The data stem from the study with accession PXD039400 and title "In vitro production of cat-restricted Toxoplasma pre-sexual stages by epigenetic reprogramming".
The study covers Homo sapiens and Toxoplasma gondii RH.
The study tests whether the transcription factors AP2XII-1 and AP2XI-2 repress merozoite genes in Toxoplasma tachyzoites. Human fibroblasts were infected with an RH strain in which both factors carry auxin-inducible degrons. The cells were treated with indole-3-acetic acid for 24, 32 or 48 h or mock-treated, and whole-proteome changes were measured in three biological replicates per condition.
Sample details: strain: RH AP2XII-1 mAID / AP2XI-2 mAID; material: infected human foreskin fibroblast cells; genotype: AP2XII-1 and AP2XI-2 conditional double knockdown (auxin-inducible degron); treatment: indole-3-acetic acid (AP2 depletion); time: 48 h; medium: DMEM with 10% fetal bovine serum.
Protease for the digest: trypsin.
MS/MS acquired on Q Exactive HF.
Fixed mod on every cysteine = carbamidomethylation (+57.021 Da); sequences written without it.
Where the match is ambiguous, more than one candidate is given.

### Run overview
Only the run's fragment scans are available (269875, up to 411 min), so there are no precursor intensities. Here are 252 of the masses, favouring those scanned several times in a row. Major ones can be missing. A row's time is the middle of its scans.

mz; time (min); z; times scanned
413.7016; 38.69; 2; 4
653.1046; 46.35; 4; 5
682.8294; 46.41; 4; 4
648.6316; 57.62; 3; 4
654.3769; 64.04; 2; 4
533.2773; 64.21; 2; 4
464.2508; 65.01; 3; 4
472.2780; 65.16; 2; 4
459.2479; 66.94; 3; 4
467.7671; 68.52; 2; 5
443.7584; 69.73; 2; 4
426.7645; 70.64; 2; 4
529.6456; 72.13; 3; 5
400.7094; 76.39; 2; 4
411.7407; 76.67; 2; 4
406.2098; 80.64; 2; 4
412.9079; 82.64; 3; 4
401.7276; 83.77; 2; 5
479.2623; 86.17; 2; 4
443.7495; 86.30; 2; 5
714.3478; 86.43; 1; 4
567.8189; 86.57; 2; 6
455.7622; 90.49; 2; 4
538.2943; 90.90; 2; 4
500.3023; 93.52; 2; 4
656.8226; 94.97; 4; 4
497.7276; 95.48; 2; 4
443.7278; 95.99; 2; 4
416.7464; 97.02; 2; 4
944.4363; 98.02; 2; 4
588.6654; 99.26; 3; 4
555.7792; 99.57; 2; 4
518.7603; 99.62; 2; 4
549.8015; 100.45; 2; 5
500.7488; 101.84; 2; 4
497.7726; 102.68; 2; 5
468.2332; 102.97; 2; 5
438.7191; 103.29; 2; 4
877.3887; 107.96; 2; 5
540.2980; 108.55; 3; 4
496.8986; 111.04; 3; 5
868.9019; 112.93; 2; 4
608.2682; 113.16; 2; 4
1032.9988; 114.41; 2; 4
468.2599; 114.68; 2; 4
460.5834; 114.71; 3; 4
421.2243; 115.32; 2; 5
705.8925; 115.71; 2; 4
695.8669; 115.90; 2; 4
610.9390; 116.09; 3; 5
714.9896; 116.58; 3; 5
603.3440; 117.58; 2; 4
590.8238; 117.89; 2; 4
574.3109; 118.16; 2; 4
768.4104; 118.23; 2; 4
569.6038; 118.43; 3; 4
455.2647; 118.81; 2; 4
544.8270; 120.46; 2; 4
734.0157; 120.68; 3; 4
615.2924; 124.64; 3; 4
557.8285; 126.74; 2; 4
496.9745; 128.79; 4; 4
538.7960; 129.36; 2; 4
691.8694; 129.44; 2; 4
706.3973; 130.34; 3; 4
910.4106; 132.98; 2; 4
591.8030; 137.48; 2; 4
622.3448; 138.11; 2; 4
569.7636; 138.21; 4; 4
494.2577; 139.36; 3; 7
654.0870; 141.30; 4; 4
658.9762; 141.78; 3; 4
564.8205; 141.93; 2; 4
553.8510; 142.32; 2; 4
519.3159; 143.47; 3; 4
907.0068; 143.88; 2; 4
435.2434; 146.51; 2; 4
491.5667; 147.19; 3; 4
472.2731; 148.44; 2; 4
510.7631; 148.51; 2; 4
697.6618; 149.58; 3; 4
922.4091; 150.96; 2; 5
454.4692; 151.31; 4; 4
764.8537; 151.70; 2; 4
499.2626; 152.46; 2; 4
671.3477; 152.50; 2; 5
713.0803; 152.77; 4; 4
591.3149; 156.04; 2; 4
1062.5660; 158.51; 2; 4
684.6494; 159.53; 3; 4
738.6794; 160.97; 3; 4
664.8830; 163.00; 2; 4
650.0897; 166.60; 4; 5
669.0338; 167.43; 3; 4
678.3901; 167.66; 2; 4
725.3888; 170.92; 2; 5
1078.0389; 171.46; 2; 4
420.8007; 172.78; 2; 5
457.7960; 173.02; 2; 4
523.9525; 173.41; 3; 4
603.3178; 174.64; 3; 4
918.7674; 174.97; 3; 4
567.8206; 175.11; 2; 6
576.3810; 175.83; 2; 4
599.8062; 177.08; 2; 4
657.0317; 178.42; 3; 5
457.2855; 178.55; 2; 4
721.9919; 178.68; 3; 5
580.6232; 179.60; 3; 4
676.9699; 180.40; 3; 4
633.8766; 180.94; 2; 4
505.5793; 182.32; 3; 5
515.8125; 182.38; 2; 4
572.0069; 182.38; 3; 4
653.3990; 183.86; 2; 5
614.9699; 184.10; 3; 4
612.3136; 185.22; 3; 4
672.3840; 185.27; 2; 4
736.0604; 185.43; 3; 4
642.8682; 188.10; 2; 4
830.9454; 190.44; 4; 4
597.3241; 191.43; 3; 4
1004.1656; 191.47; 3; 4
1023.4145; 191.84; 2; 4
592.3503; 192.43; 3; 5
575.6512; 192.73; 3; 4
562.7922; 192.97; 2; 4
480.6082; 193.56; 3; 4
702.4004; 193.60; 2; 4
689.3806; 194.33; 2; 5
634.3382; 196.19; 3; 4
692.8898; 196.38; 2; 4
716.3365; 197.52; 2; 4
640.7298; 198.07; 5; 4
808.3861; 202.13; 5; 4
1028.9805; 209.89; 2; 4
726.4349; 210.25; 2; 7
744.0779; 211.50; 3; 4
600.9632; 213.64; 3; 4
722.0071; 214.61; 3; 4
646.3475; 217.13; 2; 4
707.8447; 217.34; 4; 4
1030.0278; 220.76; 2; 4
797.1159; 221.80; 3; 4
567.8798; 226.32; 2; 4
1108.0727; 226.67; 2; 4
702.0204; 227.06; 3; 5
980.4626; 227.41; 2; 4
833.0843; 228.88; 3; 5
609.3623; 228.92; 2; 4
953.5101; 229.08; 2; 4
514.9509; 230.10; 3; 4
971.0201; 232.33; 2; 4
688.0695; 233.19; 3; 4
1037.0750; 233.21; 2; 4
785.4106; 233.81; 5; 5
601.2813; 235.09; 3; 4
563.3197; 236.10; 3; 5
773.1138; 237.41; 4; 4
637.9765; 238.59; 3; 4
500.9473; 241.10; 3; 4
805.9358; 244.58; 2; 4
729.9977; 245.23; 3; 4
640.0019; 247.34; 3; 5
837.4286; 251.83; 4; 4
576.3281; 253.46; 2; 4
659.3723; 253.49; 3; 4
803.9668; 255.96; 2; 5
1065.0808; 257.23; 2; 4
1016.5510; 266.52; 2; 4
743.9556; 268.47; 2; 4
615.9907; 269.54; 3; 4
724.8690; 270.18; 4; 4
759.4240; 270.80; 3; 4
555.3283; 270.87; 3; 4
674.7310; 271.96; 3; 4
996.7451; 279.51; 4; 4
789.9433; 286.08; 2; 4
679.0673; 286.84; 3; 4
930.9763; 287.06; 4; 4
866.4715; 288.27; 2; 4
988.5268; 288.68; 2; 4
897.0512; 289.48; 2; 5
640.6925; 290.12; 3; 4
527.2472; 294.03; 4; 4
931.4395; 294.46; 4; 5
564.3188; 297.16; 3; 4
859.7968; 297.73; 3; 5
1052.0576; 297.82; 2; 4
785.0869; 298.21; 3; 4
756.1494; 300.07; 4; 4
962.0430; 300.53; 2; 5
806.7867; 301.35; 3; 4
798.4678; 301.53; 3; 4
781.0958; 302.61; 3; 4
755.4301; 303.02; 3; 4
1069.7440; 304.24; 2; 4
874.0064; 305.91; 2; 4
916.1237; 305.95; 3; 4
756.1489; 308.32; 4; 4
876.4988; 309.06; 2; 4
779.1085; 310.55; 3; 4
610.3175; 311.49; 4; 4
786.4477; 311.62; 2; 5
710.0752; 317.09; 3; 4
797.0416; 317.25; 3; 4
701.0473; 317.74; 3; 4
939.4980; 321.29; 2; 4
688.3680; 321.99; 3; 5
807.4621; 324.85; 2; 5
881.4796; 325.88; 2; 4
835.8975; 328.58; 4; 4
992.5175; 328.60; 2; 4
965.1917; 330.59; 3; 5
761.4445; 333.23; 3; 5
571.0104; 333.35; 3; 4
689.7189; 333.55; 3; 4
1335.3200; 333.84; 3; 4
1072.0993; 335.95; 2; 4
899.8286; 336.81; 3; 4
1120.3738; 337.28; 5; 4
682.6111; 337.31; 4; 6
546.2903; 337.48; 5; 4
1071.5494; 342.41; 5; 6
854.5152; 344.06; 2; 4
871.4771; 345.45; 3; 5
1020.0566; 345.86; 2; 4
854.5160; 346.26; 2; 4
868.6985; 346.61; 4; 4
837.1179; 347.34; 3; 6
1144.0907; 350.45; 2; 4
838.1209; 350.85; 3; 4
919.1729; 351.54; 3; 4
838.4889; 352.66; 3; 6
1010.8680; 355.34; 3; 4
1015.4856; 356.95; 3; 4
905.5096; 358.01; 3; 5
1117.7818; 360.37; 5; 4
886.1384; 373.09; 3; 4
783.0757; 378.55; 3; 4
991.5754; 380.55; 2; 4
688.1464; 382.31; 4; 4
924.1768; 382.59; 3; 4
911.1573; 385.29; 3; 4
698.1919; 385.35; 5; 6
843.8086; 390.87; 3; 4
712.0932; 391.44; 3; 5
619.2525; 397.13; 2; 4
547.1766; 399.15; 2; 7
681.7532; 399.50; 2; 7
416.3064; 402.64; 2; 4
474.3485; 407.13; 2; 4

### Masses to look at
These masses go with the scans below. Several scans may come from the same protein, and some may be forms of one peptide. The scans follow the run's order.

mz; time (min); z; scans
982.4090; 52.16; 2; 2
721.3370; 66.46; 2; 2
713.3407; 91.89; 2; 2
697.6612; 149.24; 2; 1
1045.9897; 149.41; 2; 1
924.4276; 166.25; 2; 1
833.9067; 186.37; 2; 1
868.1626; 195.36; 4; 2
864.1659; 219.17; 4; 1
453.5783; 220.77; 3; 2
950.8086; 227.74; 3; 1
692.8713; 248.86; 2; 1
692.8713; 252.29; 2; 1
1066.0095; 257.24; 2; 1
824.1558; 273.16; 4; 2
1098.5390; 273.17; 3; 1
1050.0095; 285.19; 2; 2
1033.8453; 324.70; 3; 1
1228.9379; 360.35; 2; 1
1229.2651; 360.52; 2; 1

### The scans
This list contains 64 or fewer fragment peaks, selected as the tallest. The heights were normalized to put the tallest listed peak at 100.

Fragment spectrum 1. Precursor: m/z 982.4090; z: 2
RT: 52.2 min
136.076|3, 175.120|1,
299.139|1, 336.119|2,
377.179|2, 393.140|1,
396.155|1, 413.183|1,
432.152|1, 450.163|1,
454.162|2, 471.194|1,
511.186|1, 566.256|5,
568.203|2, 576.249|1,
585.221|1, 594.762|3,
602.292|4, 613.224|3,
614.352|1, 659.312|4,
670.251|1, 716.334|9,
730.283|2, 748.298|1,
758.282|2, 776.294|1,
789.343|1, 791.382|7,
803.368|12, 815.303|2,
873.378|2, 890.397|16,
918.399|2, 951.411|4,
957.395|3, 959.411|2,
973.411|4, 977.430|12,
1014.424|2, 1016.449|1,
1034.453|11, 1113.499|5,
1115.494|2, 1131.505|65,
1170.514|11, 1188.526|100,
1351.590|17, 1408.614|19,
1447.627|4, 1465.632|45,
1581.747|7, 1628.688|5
Explained peaks: 175.120 [y(1) +R]; 377.179 [y(3) +SD]; 602.292 [y(5) +PQ]; 659.312 [y(6) +G]; 716.334 [y(7) +G]; 803.368 [y(8) +S]; 890.397 [y(9) +S]; 977.430 [y(10) +S]; 1034.453 [y(11) +G]; 1131.505 [y(12) +P]; 566.256 [y(12)^2]; 1188.526 [y(13) +G]; 594.762 [y(13)^2]; 1351.590 [y(14) +Y]; 1408.614 [y(15) +G]; 1465.632 [y(16) +G]; 1628.688 [y(17) +Y]; 336.119 [b(3) +GDY]; 613.224 [b(6) +YGG]; 776.294 [b(7) +Y]; 873.378 [y(9)-NH3]; 959.411 [y(10)-H2O]; 1016.449 [y(11)-H2O]; 1113.499 [y(12)-H2O]; 1170.514 [y(13)-H2O]; 1447.627 [y(16)-H2O]; 758.282 [b(7)-H2O]; 815.303 [b(8)-H2O]; 748.298 [a(7)]; 973.411 [prec-H2O^2]; 136.076 [Imm-Y]
Proposed peptide: GDYYGGYGPGSSSGGPQSDR
Reliability: high

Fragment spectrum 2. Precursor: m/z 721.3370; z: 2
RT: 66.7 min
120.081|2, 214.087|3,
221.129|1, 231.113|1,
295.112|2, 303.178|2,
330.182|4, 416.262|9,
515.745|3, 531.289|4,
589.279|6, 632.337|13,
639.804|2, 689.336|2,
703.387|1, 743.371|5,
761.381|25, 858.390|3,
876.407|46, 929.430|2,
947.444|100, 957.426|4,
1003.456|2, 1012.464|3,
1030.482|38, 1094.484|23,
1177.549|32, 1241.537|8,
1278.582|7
Explained peaks: 303.178 [y(3) +AGR]; 416.262 [y(4) +L]; 531.289 [y(5) +D]; 632.337 [y(6) +T]; 761.381 [y(7) +E]; 876.407 [y(8) +D]; 947.444 [y(9) +A]; 1094.484 [y(10) +M(+15.99)]; 743.371 [y(7)-H2O]; 858.390 [y(8)-H2O]; 929.430 [y(9)-H2O]; 1030.482 [y(10)-CH4SO]; 1177.549 [y(11)-CH4SO]; 330.182 [b(3)-H2O]; 689.336 [prec-CH4SO^2]; 295.112 [internal FM(+15.99)]; 120.081 [Imm-F]
Proposed peptide: VTFM(+15.99)ADETDLAGR
Reliability: high

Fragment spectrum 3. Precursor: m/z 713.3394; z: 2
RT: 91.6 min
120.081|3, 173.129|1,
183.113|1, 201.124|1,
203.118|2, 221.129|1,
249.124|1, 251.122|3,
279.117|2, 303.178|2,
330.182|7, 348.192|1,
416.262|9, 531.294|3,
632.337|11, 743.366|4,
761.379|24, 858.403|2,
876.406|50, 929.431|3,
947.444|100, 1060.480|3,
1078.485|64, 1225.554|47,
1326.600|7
Compared with scan 2, the neutral mass is about 16.00 Da lighter. Shared peaks include scan 2's y(3), y(4), y(5), y(6), y(7), y(8) and y(9). Shifted by that mass: scan 2's y(10) to 1078.485.
Explained peaks: 303.178 [y(3) +AGR]; 416.262 [y(4) +L]; 531.294 [y(5) +D]; 632.337 [y(6) +T]; 761.379 [y(7) +E]; 876.406 [y(8) +D]; 947.444 [y(9) +A]; 1078.485 [y(10) +M]; 1225.554 [y(11) +F]; 1326.600 [y(12) +T]; 201.124 [b(2) +VT]; 348.192 [b(3) +F]; 743.366 [y(7)-H2O]; 858.403 [y(8)-H2O]; 929.431 [y(9)-H2O]; 1060.480 [y(10)-H2O]; 183.113 [b(2)-H2O]; 330.182 [b(3)-H2O]; 173.129 [a(2)]; 221.129 [internal TF-CO]; 249.124 [internal TF]; 251.122 [internal FM-CO]; 279.117 [internal FM]; 120.081 [Imm-F]
Proposed peptide: VTFMADETDLAGR
Reliability: high

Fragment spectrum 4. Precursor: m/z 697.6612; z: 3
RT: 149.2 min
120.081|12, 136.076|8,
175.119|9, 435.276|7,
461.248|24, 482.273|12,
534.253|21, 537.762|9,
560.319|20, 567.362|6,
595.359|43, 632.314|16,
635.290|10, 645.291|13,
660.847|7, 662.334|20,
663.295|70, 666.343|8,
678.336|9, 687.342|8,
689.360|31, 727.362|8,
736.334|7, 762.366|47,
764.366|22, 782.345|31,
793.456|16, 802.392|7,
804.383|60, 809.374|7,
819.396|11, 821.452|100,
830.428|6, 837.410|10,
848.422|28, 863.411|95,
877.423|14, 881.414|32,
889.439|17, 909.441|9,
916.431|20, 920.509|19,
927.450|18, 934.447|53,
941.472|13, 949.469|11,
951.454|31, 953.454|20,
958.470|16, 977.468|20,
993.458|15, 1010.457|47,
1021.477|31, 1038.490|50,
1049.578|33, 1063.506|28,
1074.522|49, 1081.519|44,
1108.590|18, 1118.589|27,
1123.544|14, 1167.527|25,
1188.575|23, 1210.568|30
Explained peaks: 175.119 [y(1) +R]; 534.253 [y(4) +ETE]; 663.295 [y(5) +E]; 762.366 [y(6) +V]; 863.411 [y(7) +T]; 934.447 [y(8) +A]; 1081.519 [y(9) +F]; 1210.568 [y(10) +E]; 782.345 [b(7)]; 881.414 [b(8) +V]; 1010.457 [b(9) +E]; 645.291 [y(5)-H2O]; 916.431 [y(8)-H2O]; 1063.506 [y(9)-H2O]; 120.081 [Imm-F]; 136.076 [Imm-Y]
Proposed peptide: DKGNYGFVEFATVEETER
Reliability: high

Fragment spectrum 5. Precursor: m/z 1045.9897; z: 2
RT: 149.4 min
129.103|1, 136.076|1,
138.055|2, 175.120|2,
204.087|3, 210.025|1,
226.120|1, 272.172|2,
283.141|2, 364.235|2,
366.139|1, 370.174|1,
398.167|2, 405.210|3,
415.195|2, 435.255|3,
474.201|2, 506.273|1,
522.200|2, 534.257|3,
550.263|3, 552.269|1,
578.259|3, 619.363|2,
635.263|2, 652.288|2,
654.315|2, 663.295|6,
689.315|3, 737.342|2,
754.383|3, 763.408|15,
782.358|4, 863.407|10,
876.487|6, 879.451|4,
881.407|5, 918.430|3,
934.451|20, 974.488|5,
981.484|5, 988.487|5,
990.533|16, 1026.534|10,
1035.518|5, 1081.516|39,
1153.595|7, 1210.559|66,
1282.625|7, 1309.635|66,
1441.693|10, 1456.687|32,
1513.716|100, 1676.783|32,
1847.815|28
The same neutral mass as scan 4, in a different charge state and at about the same time. Recurring here: scan 4's b(8), y(1), y(4), y(5), y(7), y(8), y(9) and y(10).
Explained peaks: 175.120 [y(1) +R]; 405.210 [y(3) +TE]; 534.257 [y(4) +E]; 663.295 [y(5) +E]; 863.407 [y(7) +TV]; 934.451 [y(8) +A]; 1081.516 [y(9) +F]; 1210.559 [y(10) +E]; 1309.635 [y(11) +V]; 1456.687 [y(12) +F]; 1513.716 [y(13) +G]; 1676.783 [y(14) +Y]; 1847.815 [y(16) +GN]; 988.487 [y(17)^2 +K]; 415.195 [b(4)]; 578.259 [b(5) +Y]; 782.358 [b(7) +GF]; 881.407 [b(8) +V]; 226.120 [b(2)-H2O]; 283.141 [b(3)-H2O]; 398.167 [b(4)-NH3]; 550.263 [a(5)]; 136.076 [Imm-Y]
Proposed peptide: DKGNYGFVEFATVEETER
Reliability: high

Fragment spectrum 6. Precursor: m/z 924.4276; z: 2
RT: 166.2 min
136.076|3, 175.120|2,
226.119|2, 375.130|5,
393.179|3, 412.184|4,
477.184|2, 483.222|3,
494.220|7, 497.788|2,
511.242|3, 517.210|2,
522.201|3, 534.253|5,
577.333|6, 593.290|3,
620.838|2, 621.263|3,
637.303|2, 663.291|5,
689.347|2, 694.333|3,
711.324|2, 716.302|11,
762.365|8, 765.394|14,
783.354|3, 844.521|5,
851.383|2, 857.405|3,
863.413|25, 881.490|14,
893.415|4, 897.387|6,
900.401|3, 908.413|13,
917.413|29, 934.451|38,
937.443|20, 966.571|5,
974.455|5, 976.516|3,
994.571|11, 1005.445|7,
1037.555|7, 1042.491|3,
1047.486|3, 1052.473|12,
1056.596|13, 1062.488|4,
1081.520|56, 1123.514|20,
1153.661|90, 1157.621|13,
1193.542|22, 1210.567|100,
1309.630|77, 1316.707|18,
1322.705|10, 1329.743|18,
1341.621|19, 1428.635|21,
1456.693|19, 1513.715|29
Against scan 4, the neutral mass is about 243.12 Da lighter. Shared peaks include that scan's y(1), y(4), y(5), y(6), y(7), y(8), y(9) and y(10).
Explained peaks: 175.120 [y(1) +R]; 534.253 [y(4) +ETE]; 663.291 [y(5) +E]; 762.365 [y(6) +V]; 863.413 [y(7) +T]; 934.451 [y(8) +A]; 1081.520 [y(9) +F]; 1210.567 [y(10) +E]; 1309.630 [y(11) +V]; 1456.693 [y(12) +F]; 1513.715 [y(13) +G]; 1193.542 [y(10)-NH3]; 375.130 [b(4)-NH3]; 522.201 [b(5)-NH3]; 621.263 [b(6)-NH3]; 897.387 [b(8)-NH3]; 136.076 [Imm-Y]
Proposed peptide: GNYGFVEFATVEETER
Reliability: high

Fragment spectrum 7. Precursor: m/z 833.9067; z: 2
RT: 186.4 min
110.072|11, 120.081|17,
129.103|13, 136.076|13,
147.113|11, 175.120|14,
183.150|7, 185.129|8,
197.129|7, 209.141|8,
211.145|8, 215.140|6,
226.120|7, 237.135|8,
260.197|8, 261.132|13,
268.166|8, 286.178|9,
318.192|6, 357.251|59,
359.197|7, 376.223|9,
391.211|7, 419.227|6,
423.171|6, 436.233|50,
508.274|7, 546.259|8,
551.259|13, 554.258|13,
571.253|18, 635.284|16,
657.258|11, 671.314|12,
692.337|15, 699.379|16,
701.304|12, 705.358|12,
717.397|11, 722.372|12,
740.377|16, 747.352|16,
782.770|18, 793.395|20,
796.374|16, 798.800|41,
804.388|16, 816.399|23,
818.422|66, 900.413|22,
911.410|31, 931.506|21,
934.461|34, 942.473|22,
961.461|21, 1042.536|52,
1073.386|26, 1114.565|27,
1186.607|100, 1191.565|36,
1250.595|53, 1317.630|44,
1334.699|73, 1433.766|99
Explained peaks: 147.113 [y(1) +K]; 260.197 [y(2) +L]; 357.251 [y(3) +P]; 818.422 [y(7)]; 931.506 [y(8) +L]; 1250.595 [y(11) +DGM(+15.99)]; 185.129 [b(2) +AL]; 286.178 [b(3) +T]; 129.103 [y(1)-H2O]; 1317.630 [y(12)-CH4SO]; 268.166 [b(3)-H2O]; 571.253 [b(6)-H2O]
Proposed peptide: ALTMDGM(+15.99)LCMGIPLK
Reliability: high

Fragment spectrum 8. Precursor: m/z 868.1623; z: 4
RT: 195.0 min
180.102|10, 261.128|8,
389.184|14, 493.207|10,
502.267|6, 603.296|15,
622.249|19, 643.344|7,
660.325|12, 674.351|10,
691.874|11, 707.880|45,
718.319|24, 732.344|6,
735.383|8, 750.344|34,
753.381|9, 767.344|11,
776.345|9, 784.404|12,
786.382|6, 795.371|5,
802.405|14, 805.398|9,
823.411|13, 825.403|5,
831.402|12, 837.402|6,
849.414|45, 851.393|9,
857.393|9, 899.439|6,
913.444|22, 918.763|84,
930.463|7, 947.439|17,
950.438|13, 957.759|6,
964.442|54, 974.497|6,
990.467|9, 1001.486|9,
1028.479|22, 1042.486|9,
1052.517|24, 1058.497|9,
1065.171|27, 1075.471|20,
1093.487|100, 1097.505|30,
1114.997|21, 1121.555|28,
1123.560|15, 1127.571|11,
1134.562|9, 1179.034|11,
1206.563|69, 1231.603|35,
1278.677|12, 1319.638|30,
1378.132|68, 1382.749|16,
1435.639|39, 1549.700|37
Explained peaks: 493.207 [y(4)]; 622.249 [y(5) +E]; 750.344 [y(6) +K]; 849.414 [y(7) +V]; 964.442 [y(8) +D]; 1093.487 [y(9) +E]; 1206.563 [y(10) +L]; 1319.638 [y(11) +L]; 660.325 [y(11)^2]; 1549.700 [y(13) +DD]; 857.393 [y(21)^3]; 918.763 [y(23)^3 +PS]; 261.128 [b(2) +IM(+15.99)]; 389.184 [b(3) +Q]; 502.267 [b(4) +I]; 1001.486 [b(9)]; 732.344 [y(6)-H2O]; 831.402 [y(7)-H2O]; 1075.471 [y(9)-H2O]
Proposed peptide: IM(+15.99)QIVDPSTLKEQEEYDDLLEDVKEGCEK
Reliability: high

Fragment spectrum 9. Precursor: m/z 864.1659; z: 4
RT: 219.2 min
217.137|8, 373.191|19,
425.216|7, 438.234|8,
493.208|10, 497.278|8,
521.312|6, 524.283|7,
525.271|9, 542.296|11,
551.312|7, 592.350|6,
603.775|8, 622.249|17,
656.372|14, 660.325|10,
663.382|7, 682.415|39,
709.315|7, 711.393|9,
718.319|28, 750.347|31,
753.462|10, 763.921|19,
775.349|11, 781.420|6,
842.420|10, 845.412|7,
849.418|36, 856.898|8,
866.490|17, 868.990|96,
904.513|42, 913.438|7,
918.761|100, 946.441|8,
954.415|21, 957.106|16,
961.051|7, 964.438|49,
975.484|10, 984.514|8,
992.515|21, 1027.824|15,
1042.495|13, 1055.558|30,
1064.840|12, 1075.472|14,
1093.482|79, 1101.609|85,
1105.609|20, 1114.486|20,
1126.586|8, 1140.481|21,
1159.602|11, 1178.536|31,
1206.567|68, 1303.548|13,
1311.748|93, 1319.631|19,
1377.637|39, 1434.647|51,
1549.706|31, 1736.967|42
Relative to scan 8, the neutral mass is about 15.99 Da lighter. Recurring here: that scan's y(7), y(8), y(9), y(10), y(11), y(11)^2, y(13) and y(23)^3. Moved by the same mass: scan 8's b(3) to 373.191.
Explained peaks: 493.208 [y(4)]; 622.249 [y(5) +E]; 750.347 [y(6) +K]; 849.418 [y(7) +V]; 425.216 [y(7)^2]; 964.438 [y(8) +D]; 1093.482 [y(9) +E]; 1206.567 [y(10) +L]; 1319.631 [y(11) +L]; 660.325 [y(11)^2]; 1549.706 [y(13) +DD]; 775.349 [y(13)^2]; 856.898 [y(14)^2 +Y]; 1114.486 [y(18)^2]; 1178.536 [y(19)^2 +K]; 1377.637 [y(23)^2]; 918.761 [y(23)^3]; 957.106 [y(24)^3 +D]; 1027.824 [y(26)^3 +IV]; 373.191 [b(3) +IMQ]; 946.441 [y(8)-H2O]; 1075.472 [y(9)-H2O]; 217.137 [a(2)]
Proposed peptide: IMQIVDPSTLKEQEEYDDLLEDVKEGCEK
Reliability: high
Likely co-fragmented peptide: GVSQGLPGGLPVAATNNLAPLSQPLPHNAPPVEIK (4+), giving 542.296 [b(6)]; 682.415 [y(6)]; 1101.609 [y(10)]; 1311.748 [y(12)]; 1736.967 [y(16)]

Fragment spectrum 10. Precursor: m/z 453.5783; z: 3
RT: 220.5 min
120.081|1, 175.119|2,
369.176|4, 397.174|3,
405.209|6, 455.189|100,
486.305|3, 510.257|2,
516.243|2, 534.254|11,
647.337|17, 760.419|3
Explained peaks: 175.119 [y(1) +R]; 405.209 [y(3) +TE]; 534.254 [y(4) +E]; 647.337 [y(5) +L]; 760.419 [y(6) +L]; 516.243 [y(4)-H2O]; 397.174 [b(4)-H2O]; 510.257 [b(5)-H2O]
Proposed peptide: EGDILALLETER
Reliability: fairly high

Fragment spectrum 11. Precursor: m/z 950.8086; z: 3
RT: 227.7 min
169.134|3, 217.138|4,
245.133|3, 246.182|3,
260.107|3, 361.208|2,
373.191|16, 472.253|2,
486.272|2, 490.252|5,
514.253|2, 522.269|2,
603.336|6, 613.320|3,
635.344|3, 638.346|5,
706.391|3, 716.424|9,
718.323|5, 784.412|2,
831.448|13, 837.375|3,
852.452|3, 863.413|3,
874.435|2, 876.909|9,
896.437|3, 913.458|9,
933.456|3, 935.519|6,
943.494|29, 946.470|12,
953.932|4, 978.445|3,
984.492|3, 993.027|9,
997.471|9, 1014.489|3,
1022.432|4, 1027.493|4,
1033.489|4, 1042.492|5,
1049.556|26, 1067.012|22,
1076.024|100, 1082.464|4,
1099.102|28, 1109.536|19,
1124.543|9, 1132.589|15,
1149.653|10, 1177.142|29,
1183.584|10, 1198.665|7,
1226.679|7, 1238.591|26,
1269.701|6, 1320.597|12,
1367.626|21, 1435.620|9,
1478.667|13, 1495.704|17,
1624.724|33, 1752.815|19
Against scan 9, the neutral mass is about 603.23 Da lighter. The peaks in common include scan 9's b(3). Moved by the same mass: that scan's y(7) to 246.182 (y(2) here), y(8) to 361.208 (y(3) here), y(9) to 490.252 (y(4) here), y(10) to 603.336 (y(5) here), y(13) to 946.470 (y(8) here).
Explained peaks: 246.182 [y(2) +VK]; 361.208 [y(3) +D]; 490.252 [y(4) +E]; 603.336 [y(5) +L]; 716.424 [y(6) +L]; 831.448 [y(7) +D]; 946.470 [y(8) +D]; 1109.536 [y(9) +Y]; 1238.591 [y(10) +E]; 1367.626 [y(11) +E]; 1495.704 [y(12) +Q]; 1624.724 [y(13) +E]; 1752.815 [y(14) +K]; 876.909 [y(14)^2]; 933.456 [y(15)^2 +L]; 1027.493 [y(17)^2 +ST]; 1076.024 [y(18)^2 +P]; 245.133 [b(2) +IM]; 373.191 [b(3) +Q]; 486.272 [b(4) +I]; 1226.679 [b(11)]; 1124.543 [b(19)^2]; 1478.667 [y(12)-NH3]; 1067.012 [y(18)-H2O^2]; 217.138 [a(2)]; 260.107 [internal MQ]
Proposed peptide: IMQIVDPSTLKEQEEYDDLLEDVK
Reliability: high

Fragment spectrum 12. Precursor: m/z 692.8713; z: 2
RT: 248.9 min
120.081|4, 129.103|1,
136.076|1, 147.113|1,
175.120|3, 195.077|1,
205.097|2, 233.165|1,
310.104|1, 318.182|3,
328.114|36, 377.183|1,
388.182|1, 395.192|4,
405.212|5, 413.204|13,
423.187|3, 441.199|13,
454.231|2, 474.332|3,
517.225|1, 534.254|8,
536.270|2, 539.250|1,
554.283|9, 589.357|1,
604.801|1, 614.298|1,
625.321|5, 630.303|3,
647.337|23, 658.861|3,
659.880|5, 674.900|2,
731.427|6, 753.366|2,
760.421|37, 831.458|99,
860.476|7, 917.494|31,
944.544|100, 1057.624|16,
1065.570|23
Compared with scan 10, the neutral mass is about 26.01 Da heavier. The peaks in common include scan 10's y(1), y(3), y(4), y(5) and y(6).
Explained peaks: 175.120 [y(1) +R]; 405.212 [y(3) +TE]; 534.254 [y(4) +E]; 647.337 [y(5) +L]; 760.421 [y(6) +L]; 831.458 [y(7) +A]; 944.544 [y(8) +L]; 1057.624 [y(9) +I]; 328.114 [b(3) +(+26.02)-EGD]; 441.199 [b(4) +I]; 554.283 [b(5) +L]; 625.321 [b(6) +A]; 388.182 [y(3)-NH3]; 517.225 [y(4)-NH3]; 195.077 [b(2)-H2O]; 310.104 [b(3)-H2O]; 423.187 [b(4)-H2O]; 536.270 [b(5)-H2O]; 413.204 [a(4)]
Proposed peptide: (+26.02)-EGDILALLETER
Reliability: fairly high

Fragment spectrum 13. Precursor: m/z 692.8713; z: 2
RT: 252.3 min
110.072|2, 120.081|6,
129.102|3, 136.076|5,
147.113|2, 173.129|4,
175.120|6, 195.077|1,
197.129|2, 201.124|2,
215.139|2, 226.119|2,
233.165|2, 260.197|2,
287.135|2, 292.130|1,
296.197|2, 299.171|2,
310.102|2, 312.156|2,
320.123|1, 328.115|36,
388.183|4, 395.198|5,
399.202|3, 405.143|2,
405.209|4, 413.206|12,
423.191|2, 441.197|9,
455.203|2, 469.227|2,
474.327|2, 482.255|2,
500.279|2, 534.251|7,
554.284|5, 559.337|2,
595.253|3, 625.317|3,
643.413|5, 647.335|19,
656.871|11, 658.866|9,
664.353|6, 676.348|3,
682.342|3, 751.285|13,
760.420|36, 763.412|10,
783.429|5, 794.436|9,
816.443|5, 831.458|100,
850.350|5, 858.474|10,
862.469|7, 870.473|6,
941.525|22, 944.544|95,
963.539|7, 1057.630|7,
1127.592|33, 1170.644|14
Same precursor as scan 12, but 3 min later. The peaks in common include that scan's y(1), y(3), y(4), y(5), y(6), y(7), y(8) and y(9).
Explained peaks: 175.120 [y(1) +R]; 405.209 [y(3) +TE]; 534.251 [y(4) +E]; 647.335 [y(5) +L]; 760.420 [y(6) +L]; 831.458 [y(7) +A]; 944.544 [y(8) +L]; 1057.630 [y(9) +I]; 328.115 [b(3) +(+26.02)-EGD]; 441.197 [b(4) +I]; 554.284 [b(5) +L]; 625.317 [b(6) +A]; 287.135 [y(2)-NH3]; 388.183 [y(3)-NH3]; 195.077 [b(2)-H2O]; 310.102 [b(3)-H2O]; 423.191 [b(4)-H2O]; 413.206 [a(4)]
Proposed peptide: (+26.02)-EGDILALLETER
Reliability: fairly high

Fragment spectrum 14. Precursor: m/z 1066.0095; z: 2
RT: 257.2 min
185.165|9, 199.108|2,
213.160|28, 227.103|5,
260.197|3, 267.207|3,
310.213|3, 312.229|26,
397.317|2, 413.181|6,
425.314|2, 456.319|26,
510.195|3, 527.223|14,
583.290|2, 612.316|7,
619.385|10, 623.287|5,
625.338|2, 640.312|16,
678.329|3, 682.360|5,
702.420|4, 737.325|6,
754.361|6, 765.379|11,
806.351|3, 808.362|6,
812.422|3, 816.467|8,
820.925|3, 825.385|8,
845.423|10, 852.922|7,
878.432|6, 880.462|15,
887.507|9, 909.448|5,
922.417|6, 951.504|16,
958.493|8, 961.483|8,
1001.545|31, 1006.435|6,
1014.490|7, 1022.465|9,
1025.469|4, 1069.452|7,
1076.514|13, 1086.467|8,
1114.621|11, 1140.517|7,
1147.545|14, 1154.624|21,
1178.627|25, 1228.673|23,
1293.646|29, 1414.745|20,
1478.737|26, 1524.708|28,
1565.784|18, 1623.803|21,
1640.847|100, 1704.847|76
Explained peaks: no ion series assigned
Proposed peptide: unassigned

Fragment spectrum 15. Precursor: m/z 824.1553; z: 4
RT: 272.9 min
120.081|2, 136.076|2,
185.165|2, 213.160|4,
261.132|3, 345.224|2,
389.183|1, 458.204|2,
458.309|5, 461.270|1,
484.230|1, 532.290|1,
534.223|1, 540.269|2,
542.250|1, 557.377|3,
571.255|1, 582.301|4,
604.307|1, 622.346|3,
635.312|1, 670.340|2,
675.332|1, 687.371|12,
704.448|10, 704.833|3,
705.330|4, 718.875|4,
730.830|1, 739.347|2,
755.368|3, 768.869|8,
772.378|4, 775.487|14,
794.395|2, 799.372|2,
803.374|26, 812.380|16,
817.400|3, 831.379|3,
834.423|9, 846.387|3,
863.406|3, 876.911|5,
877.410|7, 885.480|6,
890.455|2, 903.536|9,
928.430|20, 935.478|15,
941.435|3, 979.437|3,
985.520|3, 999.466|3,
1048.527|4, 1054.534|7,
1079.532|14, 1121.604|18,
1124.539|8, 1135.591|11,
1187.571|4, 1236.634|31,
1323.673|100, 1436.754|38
Explained peaks: 461.270 [y(4)]; 687.371 [y(6) +PE]; 834.423 [y(7) +F]; 935.478 [y(8) +T]; 1135.591 [y(10) +SI]; 1079.532 [b(8)]; 540.269 [b(8)^2]; 704.833 [b(11)^2 +VDD]; 768.869 [b(12)^2 +Q]; 812.380 [b(13)^2 +S]; 670.340 [y(6)-NH3]; 817.400 [y(7)-NH3]; 803.374 [b(13)-H2O^2]; 876.911 [b(14)-H2O^2]; 877.410 [b(14)-NH3^2]; 389.183 [internal PYQ]; 120.081 [Imm-F]; 136.076 [Imm-Y]; 705.330 [b(11)^2 isotope]
Proposed peptide: FNVLHW(+31.99)HIVDDQSFPYQSITFPELSNK
Reliability: very low

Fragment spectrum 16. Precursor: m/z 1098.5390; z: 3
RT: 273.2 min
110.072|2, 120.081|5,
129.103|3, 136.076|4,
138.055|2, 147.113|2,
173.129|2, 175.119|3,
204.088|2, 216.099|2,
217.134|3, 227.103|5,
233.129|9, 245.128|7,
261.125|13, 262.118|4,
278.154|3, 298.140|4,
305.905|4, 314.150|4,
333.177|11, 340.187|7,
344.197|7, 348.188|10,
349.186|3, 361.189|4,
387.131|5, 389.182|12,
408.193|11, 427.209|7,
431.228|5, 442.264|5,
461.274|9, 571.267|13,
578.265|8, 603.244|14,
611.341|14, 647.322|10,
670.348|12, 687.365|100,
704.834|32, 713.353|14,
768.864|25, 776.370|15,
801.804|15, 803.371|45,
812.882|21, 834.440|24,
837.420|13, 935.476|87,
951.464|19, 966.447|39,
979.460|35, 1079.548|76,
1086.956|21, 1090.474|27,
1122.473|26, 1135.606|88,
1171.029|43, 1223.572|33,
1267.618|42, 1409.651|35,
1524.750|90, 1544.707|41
Explained peaks: 147.113 [y(1) +K]; 348.188 [y(3) +SN]; 461.274 [y(4) +L]; 687.365 [y(6) +PE]; 834.440 [y(7) +F]; 935.476 [y(8) +T]; 1135.606 [y(10) +SI]; 262.118 [b(2) +FN]; 361.189 [b(3) +V]; 611.341 [b(5) +LH]; 966.447 [b(7) +W(+31.99)H]; 1079.548 [b(8) +I]; 647.322 [b(10)^2 +VD]; 704.834 [b(11)^2 +D]; 768.864 [b(12)^2 +Q]; 129.103 [y(1)-H2O]; 670.348 [y(6)-NH3]; 803.371 [b(13)-H2O^2]; 216.099 [internal QS]; 217.134 [internal FP-CO]; 227.103 [internal PE]; 233.129 [internal PY-CO]; 245.128 [internal FP]; 261.125 [internal PY]; 340.187 [internal PEL]; 389.182 [internal PYQ]; 408.193 [internal FPY]; 110.072 [Imm-H]; 120.081 [Imm-F]; 136.076 [Imm-Y]
Proposed peptide: FNVLHW(+31.99)HIVDDQSFPYQSITFPELSNK
Reliability: fairly high

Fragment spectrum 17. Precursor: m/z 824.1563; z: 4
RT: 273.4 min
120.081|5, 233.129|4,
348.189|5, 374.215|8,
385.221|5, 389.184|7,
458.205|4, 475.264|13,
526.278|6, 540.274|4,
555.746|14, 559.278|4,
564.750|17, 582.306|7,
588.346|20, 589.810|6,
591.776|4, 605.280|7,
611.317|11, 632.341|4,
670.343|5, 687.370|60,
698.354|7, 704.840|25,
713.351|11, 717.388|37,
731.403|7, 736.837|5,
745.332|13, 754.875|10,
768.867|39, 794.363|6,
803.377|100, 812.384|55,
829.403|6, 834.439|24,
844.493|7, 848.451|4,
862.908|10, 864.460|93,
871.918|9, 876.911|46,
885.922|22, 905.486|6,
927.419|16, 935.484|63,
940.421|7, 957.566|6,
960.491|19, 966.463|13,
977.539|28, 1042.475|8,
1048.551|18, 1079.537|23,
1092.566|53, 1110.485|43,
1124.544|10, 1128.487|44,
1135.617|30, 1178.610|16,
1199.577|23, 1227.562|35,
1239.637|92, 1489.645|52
Same neutral mass as scan 16, in a different charge state and at about the same time. Shared peaks include that scan's b(8), b(11)^2, b(12)^2, y(3), y(6), y(7), y(8) and y(10).
Explained peaks: 348.189 [y(3) +SNK]; 687.370 [y(6) +PEL]; 834.439 [y(7) +F]; 935.484 [y(8) +T]; 1135.617 [y(10) +SI]; 632.341 [y(11)^2 +Q]; 829.403 [b(6)]; 966.463 [b(7) +H]; 1079.537 [b(8) +I]; 540.274 [b(8)^2]; 1178.610 [b(9) +V]; 589.810 [b(9)^2]; 704.840 [b(11)^2 +DD]; 768.867 [b(12)^2 +Q]; 812.384 [b(13)^2 +S]; 885.922 [b(14)^2 +F]; 670.343 [y(6)-NH3]; 803.377 [b(13)-H2O^2]; 876.911 [b(14)-H2O^2]; 389.184 [internal PYQ]; 120.081 [Imm-F]
Proposed peptide: FNVLHW(+31.99)HIVDDQSFPYQSITFPELSNK
Reliability: medium

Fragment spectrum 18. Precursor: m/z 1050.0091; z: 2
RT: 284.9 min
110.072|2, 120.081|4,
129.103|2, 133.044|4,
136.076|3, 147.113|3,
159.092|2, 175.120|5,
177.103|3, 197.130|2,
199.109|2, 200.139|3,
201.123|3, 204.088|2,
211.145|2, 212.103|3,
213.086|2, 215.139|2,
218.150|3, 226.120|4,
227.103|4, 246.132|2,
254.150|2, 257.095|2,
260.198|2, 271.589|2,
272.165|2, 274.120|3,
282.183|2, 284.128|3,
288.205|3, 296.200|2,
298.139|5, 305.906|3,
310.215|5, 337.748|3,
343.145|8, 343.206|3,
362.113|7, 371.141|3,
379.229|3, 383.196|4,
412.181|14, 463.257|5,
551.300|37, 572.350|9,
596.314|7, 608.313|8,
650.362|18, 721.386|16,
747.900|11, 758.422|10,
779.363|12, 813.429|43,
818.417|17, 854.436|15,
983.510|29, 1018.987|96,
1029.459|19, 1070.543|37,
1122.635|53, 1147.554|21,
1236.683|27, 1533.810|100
Explained peaks: 147.113 [y(1) +K]; 218.150 [y(2) +A]; 551.300 [y(4) +WF]; 650.362 [y(5) +V]; 813.429 [y(6) +Y]; 1122.635 [y(9) +PVL]; 1236.683 [y(10) +N]; 1533.810 [y(13) +PEA]; 129.103 [y(1)-H2O]; 200.139 [y(2)-H2O]; 201.123 [y(2)-NH3]; 177.103 [a(2)]; 197.130 [internal PV]; 199.109 [internal PE-CO]; 212.103 [internal NP]; 227.103 [internal PE]; 298.139 [internal PEA]; 310.215 [internal PVL]; 362.113 [internal CSN]; 412.181 [internal NPEA]; 758.422 [internal PVLYVW]; 120.081 [Imm-F]; 133.044 [Imm-C(cam)]; 136.076 [Imm-Y]; 159.092 [Imm-W]
Proposed peptide: GFCSNPEANPVLYVWFAK
Reliability: fairly high

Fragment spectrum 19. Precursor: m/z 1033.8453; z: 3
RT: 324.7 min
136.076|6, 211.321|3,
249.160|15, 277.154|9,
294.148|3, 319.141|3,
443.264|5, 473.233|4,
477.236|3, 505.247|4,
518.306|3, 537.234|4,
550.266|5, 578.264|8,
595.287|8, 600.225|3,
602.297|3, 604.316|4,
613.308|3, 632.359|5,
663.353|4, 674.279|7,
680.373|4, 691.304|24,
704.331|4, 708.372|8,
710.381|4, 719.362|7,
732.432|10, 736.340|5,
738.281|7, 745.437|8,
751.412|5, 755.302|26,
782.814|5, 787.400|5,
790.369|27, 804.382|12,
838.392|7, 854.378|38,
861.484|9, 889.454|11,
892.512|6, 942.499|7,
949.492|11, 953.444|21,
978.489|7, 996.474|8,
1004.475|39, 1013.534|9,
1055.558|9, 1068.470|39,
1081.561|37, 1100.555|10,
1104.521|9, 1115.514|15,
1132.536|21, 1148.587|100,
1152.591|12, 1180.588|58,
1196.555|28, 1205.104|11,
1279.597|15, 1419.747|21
Explained peaks: 294.148 [y(2) +M(+15.99)K]; 537.234 [y(4) +NE]; 755.302 [y(5) +W(+31.99)]; 854.378 [y(6) +V]; 953.444 [y(7) +V]; 1068.470 [y(8) +D]; 277.154 [b(2) +LY]; 595.287 [b(5) +FGN]; 708.372 [b(6) +L]; 1055.558 [b(9) +PLH]; 473.233 [y(4)-CH4SO]; 691.304 [y(5)-CH4SO]; 738.281 [y(5)-NH3]; 790.369 [y(6)-CH4SO]; 1004.475 [y(8)-CH4SO]; 1279.597 [y(10)-CH4SO]; 578.264 [b(5)-NH3]; 249.160 [a(2)]; 680.373 [a(6)]; 319.141 [internal FGN]; 518.306 [internal PLHLG]; 136.076 [Imm-Y]
Proposed peptide: LYFGNLPLHLGLTESTFQDVVW(+31.99)NEM(+15.99)K
Reliability: very low

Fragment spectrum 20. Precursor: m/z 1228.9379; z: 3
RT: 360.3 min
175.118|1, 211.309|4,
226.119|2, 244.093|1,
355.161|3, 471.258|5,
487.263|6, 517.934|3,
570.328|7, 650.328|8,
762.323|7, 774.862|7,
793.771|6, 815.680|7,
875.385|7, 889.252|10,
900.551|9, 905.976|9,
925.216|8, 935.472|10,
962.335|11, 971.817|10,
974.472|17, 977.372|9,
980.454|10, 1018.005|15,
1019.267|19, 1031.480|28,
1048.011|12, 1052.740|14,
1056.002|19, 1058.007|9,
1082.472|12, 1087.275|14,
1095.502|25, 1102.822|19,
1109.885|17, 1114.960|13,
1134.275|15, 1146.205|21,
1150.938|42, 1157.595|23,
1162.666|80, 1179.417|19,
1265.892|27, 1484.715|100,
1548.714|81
Explained peaks: 175.118 [y(1) +R]; 650.328 [y(6)]; 980.454 [y(9) +ACV]; 1095.502 [y(10) +D]; 1548.714 [y(14)]; 774.862 [y(14)^2]; 471.258 [b(4)]; 570.328 [b(5) +V]; 487.263 [y(5)-CH4SO]; 1484.715 [y(14)-CH4SO]
Proposed peptide: VKDQVPFELCDIILEFSTPQEVDACVVTM(+15.99)AGR at M+2
Reliability: low

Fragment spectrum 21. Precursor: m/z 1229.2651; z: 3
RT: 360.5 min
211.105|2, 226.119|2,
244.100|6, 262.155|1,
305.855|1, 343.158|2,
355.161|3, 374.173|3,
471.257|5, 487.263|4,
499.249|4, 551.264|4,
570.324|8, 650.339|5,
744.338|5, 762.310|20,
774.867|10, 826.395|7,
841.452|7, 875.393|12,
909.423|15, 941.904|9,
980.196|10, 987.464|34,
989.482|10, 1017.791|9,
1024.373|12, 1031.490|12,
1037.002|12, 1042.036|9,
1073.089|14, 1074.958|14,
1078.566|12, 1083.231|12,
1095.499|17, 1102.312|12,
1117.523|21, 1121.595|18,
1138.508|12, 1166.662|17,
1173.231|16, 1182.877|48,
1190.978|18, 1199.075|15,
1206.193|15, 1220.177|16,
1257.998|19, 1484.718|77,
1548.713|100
Explained peaks: 551.264 [y(5)]; 650.339 [y(6) +V]; 909.423 [y(8) +CV]; 1095.499 [y(10) +DA]; 1548.713 [y(14)]; 774.867 [y(14)^2]; 471.257 [b(4)]; 570.324 [b(5) +V]; 487.263 [y(5)-CH4SO]; 1484.718 [y(14)-CH4SO]; 355.161 [internal PQE]; 374.173 [internal PFE]; 762.310 [internal PFELCD]
Proposed peptide: VKDQVPFELCDIILEFSTPQEVDACVVTM(+15.99)AGR at M+3
Reliability: low

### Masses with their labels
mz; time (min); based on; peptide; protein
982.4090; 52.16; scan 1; GDYYGGYGPGSSSGGPQSDR; Splicing factor U2AF family SnRNP auxilary factor large subunit, RRM domain-containing protein (A0A125YLP2)
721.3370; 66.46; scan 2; VTFM(+15.99)ADETDLAGR; Ribosomal protein RPS28 (A0A125YJ29)
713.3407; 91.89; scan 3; VTFMADETDLAGR; Ribosomal protein RPS28 (A0A125YJ29)
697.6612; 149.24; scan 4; DKGNYGFVEFATVEETER; Splicing factor U2AF family SnRNP auxilary factor large subunit, RRM domain-containing protein (A0A125YLP2)
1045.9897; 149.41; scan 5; DKGNYGFVEFATVEETER; Splicing factor U2AF family SnRNP auxilary factor large subunit, RRM domain-containing protein (A0A125YLP2)
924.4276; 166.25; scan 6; GNYGFVEFATVEETER; Splicing factor U2AF family SnRNP auxilary factor large subunit, RRM domain-containing protein (A0A125YLP2)
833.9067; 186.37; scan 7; ALTMDGM(+15.99)LCMGIPLK; Splicing factor U2AF family SnRNP auxilary factor large subunit, RRM domain-containing protein (A0A125YLP2)
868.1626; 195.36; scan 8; IM(+15.99)QIVDPSTLKEQEEYDDLLEDVKEGCEK; Splicing factor U2AF family SnRNP auxilary factor large subunit, RRM domain-containing protein (A0A125YLP2)
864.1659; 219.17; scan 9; IMQIVDPSTLKEQEEYDDLLEDVKEGCEK; Splicing factor U2AF family SnRNP auxilary factor large subunit, RRM domain-containing protein (A0A125YLP2)
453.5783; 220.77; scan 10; EGDILALLETER; Ribosomal protein RPS28 (A0A125YJ29)
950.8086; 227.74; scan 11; IMQIVDPSTLKEQEEYDDLLEDVK; Splicing factor U2AF family SnRNP auxilary factor large subunit, RRM domain-containing protein (A0A125YLP2)
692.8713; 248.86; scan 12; (+26.02)-EGDILALLETER; Ribosomal protein RPS28 (A0A125YJ29)
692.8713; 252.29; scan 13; (+26.02)-EGDILALLETER; Ribosomal protein RPS28 (A0A125YJ29)
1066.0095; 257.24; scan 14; unlabelled; -
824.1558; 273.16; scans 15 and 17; FNVLHW(+31.99)HIVDDQSFPYQSITFPELSNK (uncertain); HEXB, if the peptide is right
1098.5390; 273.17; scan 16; FNVLHW(+31.99)HIVDDQSFPYQSITFPELSNK; HEXB
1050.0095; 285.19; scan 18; GFCSNPEANPVLYVWFAK; Splicing factor U2AF family SnRNP auxilary factor large subunit, RRM domain-containing protein (A0A125YLP2)
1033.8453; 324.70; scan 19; LYFGNLPLHLGLTESTFQDVVW(+31.99)NEM(+15.99)K (only a guess); Splicing factor U2AF family SnRNP auxilary factor large subunit, RRM domain-containing protein (A0A125YLP2), if the peptide is right
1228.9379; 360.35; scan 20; VKDQVPFELCDIILEFSTPQEVDACVVTM(+15.99)AGR at M+2 (uncertain); Splicing factor U2AF family SnRNP auxilary factor large subunit, RRM domain-containing protein (A0A125YLP2), if the peptide is right
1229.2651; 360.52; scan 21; VKDQVPFELCDIILEFSTPQEVDACVVTM(+15.99)AGR at M+3 (uncertain); Splicing factor U2AF family SnRNP auxilary factor large subunit, RRM domain-containing protein (A0A125YLP2), if the peptide is right

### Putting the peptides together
- Scans 1, 4, 5, 6, 7, 8, 9, 11 and 18: 7 peptides of Splicing factor U2AF family SnRNP auxilary factor large subunit, RRM domain-containing protein (BN1205_010950, A0A125YLP2, Toxoplasma gondii). These scans cover residues 53-72, 297-347 and 396-424 of its 495 residues. Scans 19, 20 and 21 may belong here too.
- Scans 2, 3, 10, 12 and 13: 2 peptides of Ribosomal protein RPS28 (TGVEG_209290, A0A125YJ29, Toxoplasma gondii). These scans cover residues 77-89 and 101-112 of its 118 residues.